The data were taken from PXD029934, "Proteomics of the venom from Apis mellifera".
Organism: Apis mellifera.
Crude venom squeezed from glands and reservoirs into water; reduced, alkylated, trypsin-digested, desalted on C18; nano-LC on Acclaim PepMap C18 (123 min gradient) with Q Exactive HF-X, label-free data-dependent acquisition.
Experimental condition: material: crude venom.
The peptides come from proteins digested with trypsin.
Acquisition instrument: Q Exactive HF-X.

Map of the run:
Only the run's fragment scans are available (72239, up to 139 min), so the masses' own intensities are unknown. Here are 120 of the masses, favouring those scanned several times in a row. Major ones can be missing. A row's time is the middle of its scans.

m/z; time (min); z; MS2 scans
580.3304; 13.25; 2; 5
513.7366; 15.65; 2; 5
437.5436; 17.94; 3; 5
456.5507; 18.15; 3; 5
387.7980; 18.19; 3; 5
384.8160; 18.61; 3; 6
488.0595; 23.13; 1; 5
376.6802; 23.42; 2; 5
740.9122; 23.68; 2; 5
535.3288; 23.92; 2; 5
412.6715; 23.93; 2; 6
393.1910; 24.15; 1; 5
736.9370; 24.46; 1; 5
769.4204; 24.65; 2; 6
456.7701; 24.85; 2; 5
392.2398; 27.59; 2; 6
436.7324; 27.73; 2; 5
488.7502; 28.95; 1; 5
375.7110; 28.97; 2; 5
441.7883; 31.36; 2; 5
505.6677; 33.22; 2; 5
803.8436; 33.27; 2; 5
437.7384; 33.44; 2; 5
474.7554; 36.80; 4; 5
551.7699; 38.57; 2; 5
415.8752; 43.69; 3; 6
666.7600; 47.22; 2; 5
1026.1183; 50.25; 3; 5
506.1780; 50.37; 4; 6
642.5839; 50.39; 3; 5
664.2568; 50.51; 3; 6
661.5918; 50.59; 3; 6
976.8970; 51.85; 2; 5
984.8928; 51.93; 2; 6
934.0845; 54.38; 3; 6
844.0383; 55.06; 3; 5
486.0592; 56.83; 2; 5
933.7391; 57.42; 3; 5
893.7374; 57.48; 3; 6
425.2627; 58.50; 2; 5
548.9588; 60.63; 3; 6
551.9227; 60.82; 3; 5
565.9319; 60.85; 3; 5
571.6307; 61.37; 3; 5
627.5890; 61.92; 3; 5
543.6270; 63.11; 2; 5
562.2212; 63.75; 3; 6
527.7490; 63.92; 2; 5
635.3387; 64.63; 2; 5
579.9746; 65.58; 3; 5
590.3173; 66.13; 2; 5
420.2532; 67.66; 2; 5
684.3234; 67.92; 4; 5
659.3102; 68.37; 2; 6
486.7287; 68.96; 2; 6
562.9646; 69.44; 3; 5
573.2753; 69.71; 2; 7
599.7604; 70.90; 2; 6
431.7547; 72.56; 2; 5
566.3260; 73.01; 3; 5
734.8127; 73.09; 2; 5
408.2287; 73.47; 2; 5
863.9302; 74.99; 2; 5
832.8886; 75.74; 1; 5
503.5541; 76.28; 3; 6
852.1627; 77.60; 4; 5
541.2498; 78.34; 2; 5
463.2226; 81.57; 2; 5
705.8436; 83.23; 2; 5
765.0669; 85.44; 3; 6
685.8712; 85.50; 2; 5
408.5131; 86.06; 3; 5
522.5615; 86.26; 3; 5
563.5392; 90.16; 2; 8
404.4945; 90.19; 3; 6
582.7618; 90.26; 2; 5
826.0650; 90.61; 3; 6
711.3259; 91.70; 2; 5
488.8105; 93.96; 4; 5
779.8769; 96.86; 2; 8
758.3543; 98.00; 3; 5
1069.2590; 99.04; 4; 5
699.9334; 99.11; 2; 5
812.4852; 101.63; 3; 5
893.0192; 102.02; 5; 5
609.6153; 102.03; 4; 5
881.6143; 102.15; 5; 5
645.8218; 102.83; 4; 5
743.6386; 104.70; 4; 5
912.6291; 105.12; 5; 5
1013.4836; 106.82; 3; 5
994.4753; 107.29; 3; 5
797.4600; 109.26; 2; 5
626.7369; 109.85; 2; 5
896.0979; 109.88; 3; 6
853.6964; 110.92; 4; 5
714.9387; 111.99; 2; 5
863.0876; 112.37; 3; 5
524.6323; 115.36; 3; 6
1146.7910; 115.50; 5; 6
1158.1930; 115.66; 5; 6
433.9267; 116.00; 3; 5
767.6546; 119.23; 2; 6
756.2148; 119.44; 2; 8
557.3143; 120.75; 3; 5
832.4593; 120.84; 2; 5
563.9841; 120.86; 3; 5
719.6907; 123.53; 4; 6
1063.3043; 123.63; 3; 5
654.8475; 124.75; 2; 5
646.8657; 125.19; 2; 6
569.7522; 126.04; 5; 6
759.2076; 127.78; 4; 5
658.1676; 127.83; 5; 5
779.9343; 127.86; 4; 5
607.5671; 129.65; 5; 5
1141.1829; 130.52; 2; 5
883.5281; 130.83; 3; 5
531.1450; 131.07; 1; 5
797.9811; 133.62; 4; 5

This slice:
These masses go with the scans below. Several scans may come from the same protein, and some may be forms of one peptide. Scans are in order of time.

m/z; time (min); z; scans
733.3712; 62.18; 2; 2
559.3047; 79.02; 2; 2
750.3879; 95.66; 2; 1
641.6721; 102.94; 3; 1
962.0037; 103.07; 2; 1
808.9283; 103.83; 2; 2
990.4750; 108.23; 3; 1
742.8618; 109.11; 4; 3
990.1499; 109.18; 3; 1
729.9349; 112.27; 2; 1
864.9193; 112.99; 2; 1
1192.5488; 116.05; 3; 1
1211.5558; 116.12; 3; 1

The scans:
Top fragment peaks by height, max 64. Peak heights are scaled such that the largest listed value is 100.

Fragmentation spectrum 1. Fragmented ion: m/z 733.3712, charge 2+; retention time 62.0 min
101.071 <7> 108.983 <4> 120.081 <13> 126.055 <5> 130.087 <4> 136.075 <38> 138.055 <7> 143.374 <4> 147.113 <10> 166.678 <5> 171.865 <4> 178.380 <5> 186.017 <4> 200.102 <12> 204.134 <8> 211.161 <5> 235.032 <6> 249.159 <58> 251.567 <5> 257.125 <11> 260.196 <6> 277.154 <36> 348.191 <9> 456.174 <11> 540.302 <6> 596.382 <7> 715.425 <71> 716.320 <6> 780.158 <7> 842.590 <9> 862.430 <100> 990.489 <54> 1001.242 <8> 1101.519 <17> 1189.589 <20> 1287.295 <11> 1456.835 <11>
Assigned peaks: 862.430 is y7, 249.159 is a2, 990.489 is y9, 136.075 is Imm-Y, 277.154 is b2, 1189.589 is y11, 1101.519 is y10-NH3, 120.081 is Imm-F, 200.102 is internal AQ, 257.125 is internal AQG, 456.174 is internal PQDD, 147.113 is y1, 348.191 is b3, 101.071 is Imm-Q, 260.196 is y2, 716.320 is internal PQDDFL, 130.087 is y1-NH3
Possible peptides:
1. LYAQGAPQDDFLK	almost certain

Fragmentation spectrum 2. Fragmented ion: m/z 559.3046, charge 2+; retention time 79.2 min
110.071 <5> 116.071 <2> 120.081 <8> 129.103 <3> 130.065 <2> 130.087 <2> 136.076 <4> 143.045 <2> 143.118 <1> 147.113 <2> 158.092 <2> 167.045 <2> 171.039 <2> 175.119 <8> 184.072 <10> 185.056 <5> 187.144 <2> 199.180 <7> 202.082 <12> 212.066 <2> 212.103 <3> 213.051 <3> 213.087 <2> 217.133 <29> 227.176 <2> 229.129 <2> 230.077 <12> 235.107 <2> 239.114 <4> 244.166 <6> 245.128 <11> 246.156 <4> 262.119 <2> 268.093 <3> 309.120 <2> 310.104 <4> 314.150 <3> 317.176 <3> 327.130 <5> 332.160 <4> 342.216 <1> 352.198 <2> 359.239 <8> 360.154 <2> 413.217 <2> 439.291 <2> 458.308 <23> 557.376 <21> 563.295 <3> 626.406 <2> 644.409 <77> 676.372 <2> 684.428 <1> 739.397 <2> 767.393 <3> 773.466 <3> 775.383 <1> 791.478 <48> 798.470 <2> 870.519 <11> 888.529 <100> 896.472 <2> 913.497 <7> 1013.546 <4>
Assigned peaks: 888.529 is y8, 644.409 is y6, 791.478 is y7, 217.133 is internal PF-CO, 458.308 is y4, 557.376 is y5, 202.082 is a2, 230.077 is b2, 245.128 is internal PF, 870.519 is y8-H2O, 120.081 is Imm-F, 359.239 is y3, 175.119 is y1, 327.130 is b3, 332.160 is internal PFS, 246.156 is y2, 310.104 is b3-NH3, 314.150 is internal PFS-H2O, 773.466 is y7-H2O, 213.051 is b2-NH3, 309.120 is b3-H2O, 235.107 is internal FS, 360.154 is internal DPF, 158.092 is y1-NH3, 213.087 is internal DP, 229.129 is y2-NH3, 212.066 is b2-H2O, 342.216 is y3-NH3
Possible peptides:
1. NDPFSVVLAR	almost certain

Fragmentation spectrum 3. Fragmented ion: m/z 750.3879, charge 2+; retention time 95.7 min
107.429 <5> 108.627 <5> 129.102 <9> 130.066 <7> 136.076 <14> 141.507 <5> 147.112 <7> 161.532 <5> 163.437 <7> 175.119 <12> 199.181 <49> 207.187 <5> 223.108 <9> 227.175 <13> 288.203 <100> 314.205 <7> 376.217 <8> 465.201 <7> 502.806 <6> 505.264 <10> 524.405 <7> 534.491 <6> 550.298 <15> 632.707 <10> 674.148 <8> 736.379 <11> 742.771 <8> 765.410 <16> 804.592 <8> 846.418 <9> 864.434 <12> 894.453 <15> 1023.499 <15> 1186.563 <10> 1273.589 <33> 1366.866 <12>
Assigned peaks: 199.181 is a2, 1273.589 is y10, 765.410 is y6, 1023.499 is y8, 894.453 is y7, 136.076 is Imm-Y, 227.175 is b2, 1186.563 is y9, 505.264 is y4, 129.102 is y1-H2O, 376.217 is y3, 147.112 is y1, 314.205 is b3
Possible peptides:
1. LISYEEFLEQTK	almost certain

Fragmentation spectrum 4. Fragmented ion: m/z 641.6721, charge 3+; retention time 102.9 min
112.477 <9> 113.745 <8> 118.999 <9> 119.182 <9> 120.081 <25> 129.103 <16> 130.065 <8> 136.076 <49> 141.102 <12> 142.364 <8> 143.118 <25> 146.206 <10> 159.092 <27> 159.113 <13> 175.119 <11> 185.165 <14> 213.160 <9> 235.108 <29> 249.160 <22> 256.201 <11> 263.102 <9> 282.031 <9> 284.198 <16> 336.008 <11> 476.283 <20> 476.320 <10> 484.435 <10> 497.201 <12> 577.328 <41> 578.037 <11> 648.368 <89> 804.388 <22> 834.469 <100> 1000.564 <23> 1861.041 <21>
Assigned peaks: 834.469 is y8, 648.368 is y6, 136.076 is Imm-Y, 577.328 is y5, 159.092 is Imm-W, 804.388 is b7, 249.160 is a2, 476.283 is y4, 185.165 is internal IV-CO, 175.119 is y1, 213.160 is internal IV
Possible peptides:
1. YIVNQADWVSVATISTR	highly likely

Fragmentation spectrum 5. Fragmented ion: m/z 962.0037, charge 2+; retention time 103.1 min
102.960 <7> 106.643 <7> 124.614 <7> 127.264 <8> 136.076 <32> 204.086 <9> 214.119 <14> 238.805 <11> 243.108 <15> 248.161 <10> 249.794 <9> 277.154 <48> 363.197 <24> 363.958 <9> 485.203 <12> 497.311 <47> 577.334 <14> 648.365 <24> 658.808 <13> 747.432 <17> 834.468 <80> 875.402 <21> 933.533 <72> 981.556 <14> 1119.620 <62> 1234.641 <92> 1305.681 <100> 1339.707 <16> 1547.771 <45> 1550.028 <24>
Same neutral mass as scan 4, at another charge and at about the same time. Recurring here: that scan's y5, y6 and y8.
Assigned peaks: 1305.681 is y12, 1234.641 is y11, 834.468 is y8, 933.533 is y9, 1119.620 is y10, 277.154 is b2, 1547.771 is y14, 136.076 is Imm-Y, 363.197 is y3, 648.365 is y6, 747.432 is y7, 243.108 is internal NQ, 214.119 is internal VN, 577.334 is y5
Possible peptides:
1. YIVNQADWVSVATISTR	almost certain

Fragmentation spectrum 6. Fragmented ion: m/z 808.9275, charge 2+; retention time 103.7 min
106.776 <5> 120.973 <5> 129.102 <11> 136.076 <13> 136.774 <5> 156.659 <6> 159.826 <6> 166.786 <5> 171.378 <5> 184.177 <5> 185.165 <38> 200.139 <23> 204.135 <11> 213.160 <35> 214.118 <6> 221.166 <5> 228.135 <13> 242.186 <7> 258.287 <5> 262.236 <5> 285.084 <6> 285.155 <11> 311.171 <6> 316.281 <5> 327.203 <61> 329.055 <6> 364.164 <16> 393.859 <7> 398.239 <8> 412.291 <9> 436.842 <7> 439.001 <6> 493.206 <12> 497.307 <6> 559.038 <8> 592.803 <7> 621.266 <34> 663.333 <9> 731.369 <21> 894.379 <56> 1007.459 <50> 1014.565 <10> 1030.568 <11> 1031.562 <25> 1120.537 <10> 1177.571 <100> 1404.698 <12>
Assigned peaks: 1177.571 is y11, 327.203 is b3, 894.379 is y8, 1007.459 is y9, 185.165 is a2, 213.160 is b2, 621.266 is y6, 200.139 is internal NI-CO, 364.164 is y3, 228.135 is internal NI, 1404.698 is y13, 493.206 is y4, 204.135 is y2, 129.102 is y1-H2O, 285.155 is internal NIG, 1120.537 is y10, 398.239 is internal NIGI, 497.307 is b5, 214.118 is internal VN
Possible peptides:
1. LVNIGIISWGAEC(+57.02)GK	almost certain

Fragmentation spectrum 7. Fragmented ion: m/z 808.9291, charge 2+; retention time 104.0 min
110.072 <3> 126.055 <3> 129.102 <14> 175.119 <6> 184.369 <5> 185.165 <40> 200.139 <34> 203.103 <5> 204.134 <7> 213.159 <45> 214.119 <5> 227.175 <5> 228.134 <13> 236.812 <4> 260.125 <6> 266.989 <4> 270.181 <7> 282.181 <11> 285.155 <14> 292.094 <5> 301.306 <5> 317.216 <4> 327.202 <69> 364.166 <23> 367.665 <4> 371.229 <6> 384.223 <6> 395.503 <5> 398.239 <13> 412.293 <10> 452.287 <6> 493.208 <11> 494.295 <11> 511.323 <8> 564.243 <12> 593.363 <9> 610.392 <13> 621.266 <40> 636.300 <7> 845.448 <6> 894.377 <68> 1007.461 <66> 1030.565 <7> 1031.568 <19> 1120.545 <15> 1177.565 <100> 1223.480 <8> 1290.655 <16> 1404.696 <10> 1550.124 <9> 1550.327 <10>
Same precursor as scan 6 and at about the same time. Shared peaks include that scan's y3, y4, y6, y8, y9, y10, y11 and y13.
Assigned peaks: 1177.565 is y11, 327.202 is b3, 894.377 is y8, 1007.461 is y9, 213.159 is b2, 185.165 is a2, 621.266 is y6, 200.139 is internal NI-CO, 364.166 is y3, 1290.655 is y12, 1120.545 is y10, 129.102 is y1-H2O, 285.155 is internal NIG, 228.134 is internal NI, 610.392 is b6, 398.239 is internal NIGI, 564.243 is y5, 493.208 is y4, 1404.696 is y13, 593.363 is b6-NH3, 204.134 is y2, 384.223 is internal VNIG, 371.229 is internal GIIS, 214.119 is internal VN, 227.175 is internal II
Possible peptides:
1. LVNIGIISWGAEC(+57.02)GK	almost certain

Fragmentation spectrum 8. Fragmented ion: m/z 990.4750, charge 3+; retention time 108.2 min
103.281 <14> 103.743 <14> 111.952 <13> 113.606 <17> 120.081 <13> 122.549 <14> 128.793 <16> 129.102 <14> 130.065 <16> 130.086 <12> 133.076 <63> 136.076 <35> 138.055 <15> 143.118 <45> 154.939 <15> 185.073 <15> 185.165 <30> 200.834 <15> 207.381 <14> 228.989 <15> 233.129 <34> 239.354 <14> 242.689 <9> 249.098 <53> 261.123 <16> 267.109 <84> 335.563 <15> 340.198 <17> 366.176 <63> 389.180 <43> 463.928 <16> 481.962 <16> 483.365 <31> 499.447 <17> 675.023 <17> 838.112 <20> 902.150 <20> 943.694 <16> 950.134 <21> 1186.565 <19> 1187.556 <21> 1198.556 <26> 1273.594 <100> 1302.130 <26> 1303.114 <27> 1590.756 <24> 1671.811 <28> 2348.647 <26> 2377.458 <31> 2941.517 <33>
Assigned peaks: 1273.594 is y10, 267.109 is b2, 366.176 is b3, 249.098 is b2-H2O, 136.076 is Imm-Y, 1671.811 is y14, 1186.565 is y9, 129.102 is y1-H2O, 120.081 is Imm-F, 130.086 is y1-NH3
Possible peptides:
1. EHVFNEADLN(+0.98)KDGLISYEEFLEQTK	less likely
2. EHVFN(+0.98)EADLNKDGLISYEEFLEQTK	less likely
3. EHVFNEADLNKDGLISYEEFLEQTK selected as M+1	less likely
A deamidated peptide is hard to tell from a heavier isotope of the unmodified one.

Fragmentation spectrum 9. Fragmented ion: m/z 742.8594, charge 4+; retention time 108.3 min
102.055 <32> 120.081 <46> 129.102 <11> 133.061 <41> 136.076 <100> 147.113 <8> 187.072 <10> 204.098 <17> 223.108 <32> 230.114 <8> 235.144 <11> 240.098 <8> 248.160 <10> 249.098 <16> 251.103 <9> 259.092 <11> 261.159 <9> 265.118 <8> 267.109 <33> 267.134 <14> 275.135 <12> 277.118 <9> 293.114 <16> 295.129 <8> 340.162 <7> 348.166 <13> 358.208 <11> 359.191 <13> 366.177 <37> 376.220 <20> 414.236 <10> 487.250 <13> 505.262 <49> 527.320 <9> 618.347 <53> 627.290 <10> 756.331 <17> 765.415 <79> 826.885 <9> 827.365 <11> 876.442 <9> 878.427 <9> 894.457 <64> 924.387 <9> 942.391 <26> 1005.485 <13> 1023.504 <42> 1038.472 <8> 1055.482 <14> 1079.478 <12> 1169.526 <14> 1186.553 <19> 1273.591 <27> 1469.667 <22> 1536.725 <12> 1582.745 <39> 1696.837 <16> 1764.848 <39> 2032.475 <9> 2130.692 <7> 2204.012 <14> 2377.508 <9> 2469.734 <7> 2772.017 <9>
Relative to scan 3, the neutral mass is about 1468.65 Da heavier. Shared peaks include scan 3's y1, y3, y4, y6, y7, y8, y9 and y10.
Assigned peaks: 136.076 is Imm-Y, 765.415 is y6, 894.457 is y7, 618.347 is y5, 505.262 is y4, 120.081 is Imm-F, 1023.504 is y8, 1764.848 is b16-H2O, 1582.745 is b14, 366.177 is b3, 267.109 is b2, 223.108 is internal SY-CO, 102.055 is a1, 1273.591 is y10, 942.391 is b8, 1469.667 is b13, 376.220 is y3, 1186.553 is y9, 756.331 is b6, 249.098 is b2-H2O, 293.114 is internal YE, 2204.012 is b19, 1055.482 is b9, 1169.526 is b10, 348.166 is b3-H2O, 359.191 is y3-NH3, 487.250 is y4-H2O, 1005.485 is y8-H2O, 129.102 is y1-H2O, 827.365 is b7, 259.092 is internal EE, 358.208 is y3-H2O, 248.160 is y2, 187.072 is internal AD, 414.236 is internal KDGL, 627.290 is b5, 924.387 is b8-H2O, 251.103 is internal SY, 261.159 is internal FL, 277.118 is internal EF, 876.442 is y7-H2O, 265.118 is internal YE-CO, 147.113 is y1, 230.114 is internal QT
Possible peptides:
1. EHVFNEADLNKDGLISYEEFLEQTK	almost certain

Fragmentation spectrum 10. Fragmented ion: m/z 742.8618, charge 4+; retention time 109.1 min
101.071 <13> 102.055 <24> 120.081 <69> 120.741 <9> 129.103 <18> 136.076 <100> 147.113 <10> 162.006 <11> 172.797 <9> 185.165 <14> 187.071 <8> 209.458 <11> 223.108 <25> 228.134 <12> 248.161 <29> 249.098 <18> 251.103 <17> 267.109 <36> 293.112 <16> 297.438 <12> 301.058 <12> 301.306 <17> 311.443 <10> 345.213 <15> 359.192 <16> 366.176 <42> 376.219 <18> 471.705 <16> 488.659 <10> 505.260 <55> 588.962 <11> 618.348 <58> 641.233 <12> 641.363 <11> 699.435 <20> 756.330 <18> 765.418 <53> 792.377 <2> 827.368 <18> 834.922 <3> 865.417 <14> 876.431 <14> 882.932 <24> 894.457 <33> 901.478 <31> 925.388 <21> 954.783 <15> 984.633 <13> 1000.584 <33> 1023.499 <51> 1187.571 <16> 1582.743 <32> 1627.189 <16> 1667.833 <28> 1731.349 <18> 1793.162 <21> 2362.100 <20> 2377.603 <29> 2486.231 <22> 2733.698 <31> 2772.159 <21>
The same precursor as scan 9. Shared peaks include scan 9's y1, y2, y3, y4, y5, y6, y7 and y8.
Assigned peaks: 136.076 is Imm-Y, 120.081 is Imm-F, 618.348 is y5, 505.260 is y4, 765.418 is y6, 1023.499 is y8, 366.176 is b3, 267.109 is b2, 894.457 is y7, 1582.743 is b14, 248.161 is y2, 223.108 is internal SY-CO, 882.932 is b16-H2O^2+, 102.055 is a1, 756.330 is b6, 129.103 is y1-H2O, 249.098 is b2-H2O, 376.219 is y3, 827.368 is b7, 251.103 is internal SY, 359.192 is y3-NH3, 293.112 is internal YE, 471.705 is b8^2+, 101.071 is Imm-Q, 228.134 is internal LN, 147.113 is y1, 187.071 is internal AD
Possible peptides:
1. EHVFNEADLNKDGLISYEEFLEQTK	almost certain

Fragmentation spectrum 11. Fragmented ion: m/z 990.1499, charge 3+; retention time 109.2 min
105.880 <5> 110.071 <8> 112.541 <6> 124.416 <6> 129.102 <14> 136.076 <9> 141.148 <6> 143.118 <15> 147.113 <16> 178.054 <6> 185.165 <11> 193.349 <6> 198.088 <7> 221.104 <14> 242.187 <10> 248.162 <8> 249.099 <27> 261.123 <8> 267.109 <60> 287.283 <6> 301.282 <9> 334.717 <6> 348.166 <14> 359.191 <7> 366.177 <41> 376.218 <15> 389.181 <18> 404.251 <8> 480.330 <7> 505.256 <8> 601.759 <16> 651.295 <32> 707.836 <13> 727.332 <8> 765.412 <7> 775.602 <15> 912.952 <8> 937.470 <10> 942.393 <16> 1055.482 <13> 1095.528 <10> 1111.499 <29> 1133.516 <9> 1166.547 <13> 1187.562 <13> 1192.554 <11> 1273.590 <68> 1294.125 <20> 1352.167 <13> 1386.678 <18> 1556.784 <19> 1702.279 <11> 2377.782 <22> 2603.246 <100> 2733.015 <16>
Same neutral mass as scan 10, at another charge and at about the same time. The peaks in common include scan 10's b2, b3, y1, y2, y3, y4 and y6.
Assigned peaks: 2603.246 is y22, 1273.590 is y10, 267.109 is b2, 366.177 is b3, 249.099 is b2-H2O, 1556.784 is y13, 1386.678 is y11, 147.113 is y1, 942.393 is b8, 376.218 is y3, 348.166 is b3-H2O, 129.102 is y1-H2O, 1055.482 is b9, 136.076 is Imm-Y, 110.071 is Imm-H, 248.162 is y2, 505.256 is y4, 765.412 is y6, 359.191 is y3-NH3
Possible peptides:
1. EHVFNEADLNKDGLISYEEFLEQTK	almost certain

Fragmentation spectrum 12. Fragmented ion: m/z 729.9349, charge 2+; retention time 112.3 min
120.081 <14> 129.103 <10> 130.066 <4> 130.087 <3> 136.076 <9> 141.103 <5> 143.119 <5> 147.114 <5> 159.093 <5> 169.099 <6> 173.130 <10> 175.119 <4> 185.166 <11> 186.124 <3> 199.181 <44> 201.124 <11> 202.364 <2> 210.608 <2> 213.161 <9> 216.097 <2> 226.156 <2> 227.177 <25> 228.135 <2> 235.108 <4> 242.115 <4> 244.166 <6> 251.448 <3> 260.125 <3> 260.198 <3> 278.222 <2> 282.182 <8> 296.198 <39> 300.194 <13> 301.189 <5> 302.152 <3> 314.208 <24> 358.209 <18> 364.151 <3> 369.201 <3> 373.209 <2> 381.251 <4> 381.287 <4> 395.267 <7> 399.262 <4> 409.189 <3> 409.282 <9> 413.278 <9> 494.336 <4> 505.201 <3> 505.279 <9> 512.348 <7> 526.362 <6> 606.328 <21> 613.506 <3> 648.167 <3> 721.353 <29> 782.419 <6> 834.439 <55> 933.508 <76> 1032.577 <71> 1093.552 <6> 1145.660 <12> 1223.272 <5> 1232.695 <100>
Assigned peaks: 1232.695 is y12, 933.508 is y9, 1032.577 is y10, 834.439 is y8, 199.181 is a2, 296.198 is b3-H2O, 721.353 is y7, 227.177 is b2, 314.208 is b3, 606.328 is y6, 358.209 is y4, 120.081 is Imm-F, 300.194 is internal SIV, 1145.660 is y11, 201.124 is internal IS, 185.166 is internal IV-CO, 129.103 is y1-H2O, 173.130 is internal IS-CO, 505.279 is y5, 409.282 is b4-H2O, 413.278 is internal ISIV, 213.161 is internal IV, 282.182 is internal SIV-H2O, 244.166 is y2, 526.362 is b5, 301.189 is y3, 147.114 is y1, 399.262 is internal SIVV, 364.151 is internal DTF, 130.087 is y1-NH3, 226.156 is y2-H2O
Possible peptides:
1. IISIVVLDTFGGPK	almost certain

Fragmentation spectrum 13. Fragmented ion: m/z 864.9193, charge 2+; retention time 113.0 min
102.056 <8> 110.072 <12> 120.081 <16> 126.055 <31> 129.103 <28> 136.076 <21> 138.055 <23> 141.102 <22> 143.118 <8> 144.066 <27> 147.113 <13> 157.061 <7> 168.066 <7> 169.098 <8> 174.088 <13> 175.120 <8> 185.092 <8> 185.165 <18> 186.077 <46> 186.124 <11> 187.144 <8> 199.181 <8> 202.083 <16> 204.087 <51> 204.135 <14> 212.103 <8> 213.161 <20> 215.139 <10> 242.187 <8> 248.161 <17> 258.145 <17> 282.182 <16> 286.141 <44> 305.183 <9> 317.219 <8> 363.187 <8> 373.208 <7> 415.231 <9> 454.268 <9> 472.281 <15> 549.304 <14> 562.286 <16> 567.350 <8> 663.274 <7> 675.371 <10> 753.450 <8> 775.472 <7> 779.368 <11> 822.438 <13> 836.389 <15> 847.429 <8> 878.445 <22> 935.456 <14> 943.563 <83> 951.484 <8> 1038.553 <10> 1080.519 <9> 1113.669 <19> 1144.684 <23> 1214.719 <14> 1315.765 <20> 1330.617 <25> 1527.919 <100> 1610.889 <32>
Assigned peaks: 286.141 is b3, 1330.617 is y10, 136.076 is Imm-Y, 258.145 is a3, 562.286 is y4, 120.081 is Imm-F, 204.135 is y1, 822.438 is y6, 186.124 is y1-H2O, 675.371 is y5, 415.231 is y3-H2O, 305.183 is y2, 1080.519 is y8, 102.056 is Imm-E, 951.484 is y7
Possible peptides:
1. DGLISYEEFLEQTK(+57.02)	about even
2. DGLISYEEFLE(+57.02)QTK	less likely
Too few site-determining ions to place the modification firmly.

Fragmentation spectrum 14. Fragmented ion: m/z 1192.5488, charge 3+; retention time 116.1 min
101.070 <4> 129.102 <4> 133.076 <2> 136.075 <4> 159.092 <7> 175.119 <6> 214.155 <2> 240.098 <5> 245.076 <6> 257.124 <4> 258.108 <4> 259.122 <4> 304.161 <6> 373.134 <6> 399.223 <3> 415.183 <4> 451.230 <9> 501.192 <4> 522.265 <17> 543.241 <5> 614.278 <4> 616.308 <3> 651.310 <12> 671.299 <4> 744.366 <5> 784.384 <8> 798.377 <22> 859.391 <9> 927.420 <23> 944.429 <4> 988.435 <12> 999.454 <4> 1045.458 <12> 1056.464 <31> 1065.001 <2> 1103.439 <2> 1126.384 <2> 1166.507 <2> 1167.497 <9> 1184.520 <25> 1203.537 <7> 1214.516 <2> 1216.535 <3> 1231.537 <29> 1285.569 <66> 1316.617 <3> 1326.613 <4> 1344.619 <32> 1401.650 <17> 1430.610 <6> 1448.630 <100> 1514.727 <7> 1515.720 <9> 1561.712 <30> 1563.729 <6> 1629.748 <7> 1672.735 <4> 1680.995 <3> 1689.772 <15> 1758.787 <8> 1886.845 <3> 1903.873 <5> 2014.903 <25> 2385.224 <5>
Assigned peaks: 1448.630 is y11, 1285.569 is y10, 1344.619 is b11, 1056.464 is y8, 1561.712 is y12, 1231.537 is b10, 1184.520 is y9, 2014.903 is b17, 927.420 is y7, 798.377 is y6, 1401.650 is b12, 522.265 is y4, 1689.772 is y13, 988.435 is b8, 651.310 is y5, 1045.458 is b9, 451.230 is y3, 859.391 is b7, 1167.497 is y9-NH3, 1515.720 is b13 13C, 1758.787 is b15, 1203.537 is a10, 1514.727 is b13, 1629.748 is b14, 159.092 is Imm-W, 175.119 is y1, 304.161 is y2, 245.076 is internal DE, 1430.610 is y11-H2O, 373.134 is internal QDE, 744.366 is b6, 240.098 is internal EQ-H2O, 136.075 is Imm-Y, 257.124 is internal QQ, 501.192 is internal QQDE, 999.454 is b17-NH3^2+, 258.108 is internal EQ, 101.070 is Imm-Q, 415.183 is internal GLDE, 1326.613 is b11-H2O, 1672.735 is y13-NH3, 1886.845 is b16, 616.308 is b5, 399.223 is internal LGLD, 1316.617 is a11, 1214.516 is b10-NH3, 1166.507 is y9-H2O
Possible peptides:
1. KPDFQQDEGWLGLDEQQIYTQEEFEAFER	almost certain

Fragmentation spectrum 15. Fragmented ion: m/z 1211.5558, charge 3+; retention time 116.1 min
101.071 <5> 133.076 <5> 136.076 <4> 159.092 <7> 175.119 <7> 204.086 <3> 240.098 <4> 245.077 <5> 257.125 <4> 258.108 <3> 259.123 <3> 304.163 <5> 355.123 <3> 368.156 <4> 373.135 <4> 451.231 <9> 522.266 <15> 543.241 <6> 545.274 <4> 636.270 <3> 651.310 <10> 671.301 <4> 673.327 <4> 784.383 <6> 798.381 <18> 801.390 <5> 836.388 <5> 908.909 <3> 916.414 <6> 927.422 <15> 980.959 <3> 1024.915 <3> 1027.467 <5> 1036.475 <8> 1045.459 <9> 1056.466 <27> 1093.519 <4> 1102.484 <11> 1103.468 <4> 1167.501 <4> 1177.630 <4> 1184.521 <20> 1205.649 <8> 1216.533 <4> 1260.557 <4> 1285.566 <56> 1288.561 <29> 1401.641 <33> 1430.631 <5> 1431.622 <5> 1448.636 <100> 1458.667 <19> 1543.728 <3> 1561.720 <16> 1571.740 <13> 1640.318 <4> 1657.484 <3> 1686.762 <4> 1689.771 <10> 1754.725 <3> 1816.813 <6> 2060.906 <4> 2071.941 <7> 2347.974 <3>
Assigned peaks: 1448.636 is y11, 1285.566 is y10, 1401.641 is b11, 1288.561 is b10, 1056.466 is y8, 1184.521 is y9, 1458.667 is b12, 798.381 is y6, 1561.720 is y12, 522.266 is y4, 927.422 is y7, 1571.740 is b13, 1102.484 is b9, 1689.771 is y13, 651.310 is y5, 451.231 is y3, 1045.459 is b8, 1036.475 is b17^2+, 175.119 is y1, 159.092 is Imm-W, 2071.941 is b17, 916.414 is b7, 245.077 is internal DE, 1431.622 is y11-NH3, 304.163 is y2, 801.390 is b6, 1430.631 is y11-H2O, 101.071 is Imm-Q, 836.388 is y13-H2O^2+, 1167.501 is y9-NH3, 257.125 is internal QQ, 136.076 is Imm-Y, 545.274 is b4, 1686.762 is b14, 240.098 is internal EQ-H2O, 373.135 is internal QDE, 673.327 is b5, 636.270 is b10-NH3^2+, 1543.728 is y12-H2O, 355.123 is internal QDE-H2O, 258.108 is internal EQ
Possible peptides:
1. K(+57.02)PDFQQDEGWLGLDEQQIYTQEEFEAFER	less likely
2. KPD(+57.02)FQQDEGWLGLDEQQIYTQEEFEAFER	less likely
3. (+57.02)-KPDFQQDEGWLGLDEQQIYTQEEFEAFER	less likely
Too few site-determining ions to place the modification firmly.

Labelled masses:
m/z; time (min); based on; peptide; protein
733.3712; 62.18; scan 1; LYAQGAPQDDFLK; Nucleobindin-2 (A0A7M7III5)
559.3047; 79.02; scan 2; NDPFSVVLAR; Lysosomal Pro-X carboxypeptidase (A0A7M7R7K3)
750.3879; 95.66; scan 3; LISYEEFLEQTK; Nucleobindin-2 (A0A7M7III5)
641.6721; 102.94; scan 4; YIVNQADWVSVATISTR; Protein CREG1 (A0A7M7MSF1)
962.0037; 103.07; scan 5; YIVNQADWVSVATISTR; Protein CREG1 (A0A7M7MSF1)
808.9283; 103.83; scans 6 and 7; LVNIGIISWGAEC(+57.02)GK; Venom serine protease 34 (Q8MQS8)
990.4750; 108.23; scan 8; EHVFNEADLN(+0.98)KDGLISYEEFLEQTK (only a guess); Nucleobindin-2 (A0A7M7III5), if the peptide is right
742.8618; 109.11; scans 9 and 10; EHVFNEADLNKDGLISYEEFLEQTK; Nucleobindin-2 (A0A7M7III5)
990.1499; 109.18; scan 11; EHVFNEADLNKDGLISYEEFLEQTK; Nucleobindin-2 (A0A7M7III5)
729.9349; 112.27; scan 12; IISIVVLDTFGGPK; Protein CREG1 (A0A7M7MSF1)
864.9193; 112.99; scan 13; DGLISYEEFLEQTK(+57.02) (uncertain); Nucleobindin-2 (A0A7M7III5), if the peptide is right
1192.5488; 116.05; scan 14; KPDFQQDEGWLGLDEQQIYTQEEFEAFER; Nucleobindin-2 (A0A7M7III5)
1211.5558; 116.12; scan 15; K(+57.02)PDFQQDEGWLGLDEQQIYTQEEFEAFER (only a guess); Nucleobindin-2 (A0A7M7III5), if the peptide is right

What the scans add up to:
- Scans 1, 3, 9, 10, 11 and 14: 4 peptides of Nucleobindin-2 (LOC408600, A0A7M7III5). These scans cover residues 267-279 and 289-342 of its 534 residues. Scans 8, 13 and 15 may belong here too.
- Scans 4, 5 and 12: 2 peptides of Protein CREG1 (LOC551913, A0A7M7MSF1). These scans cover residues 92-108 and 227-240 of its 290 residues.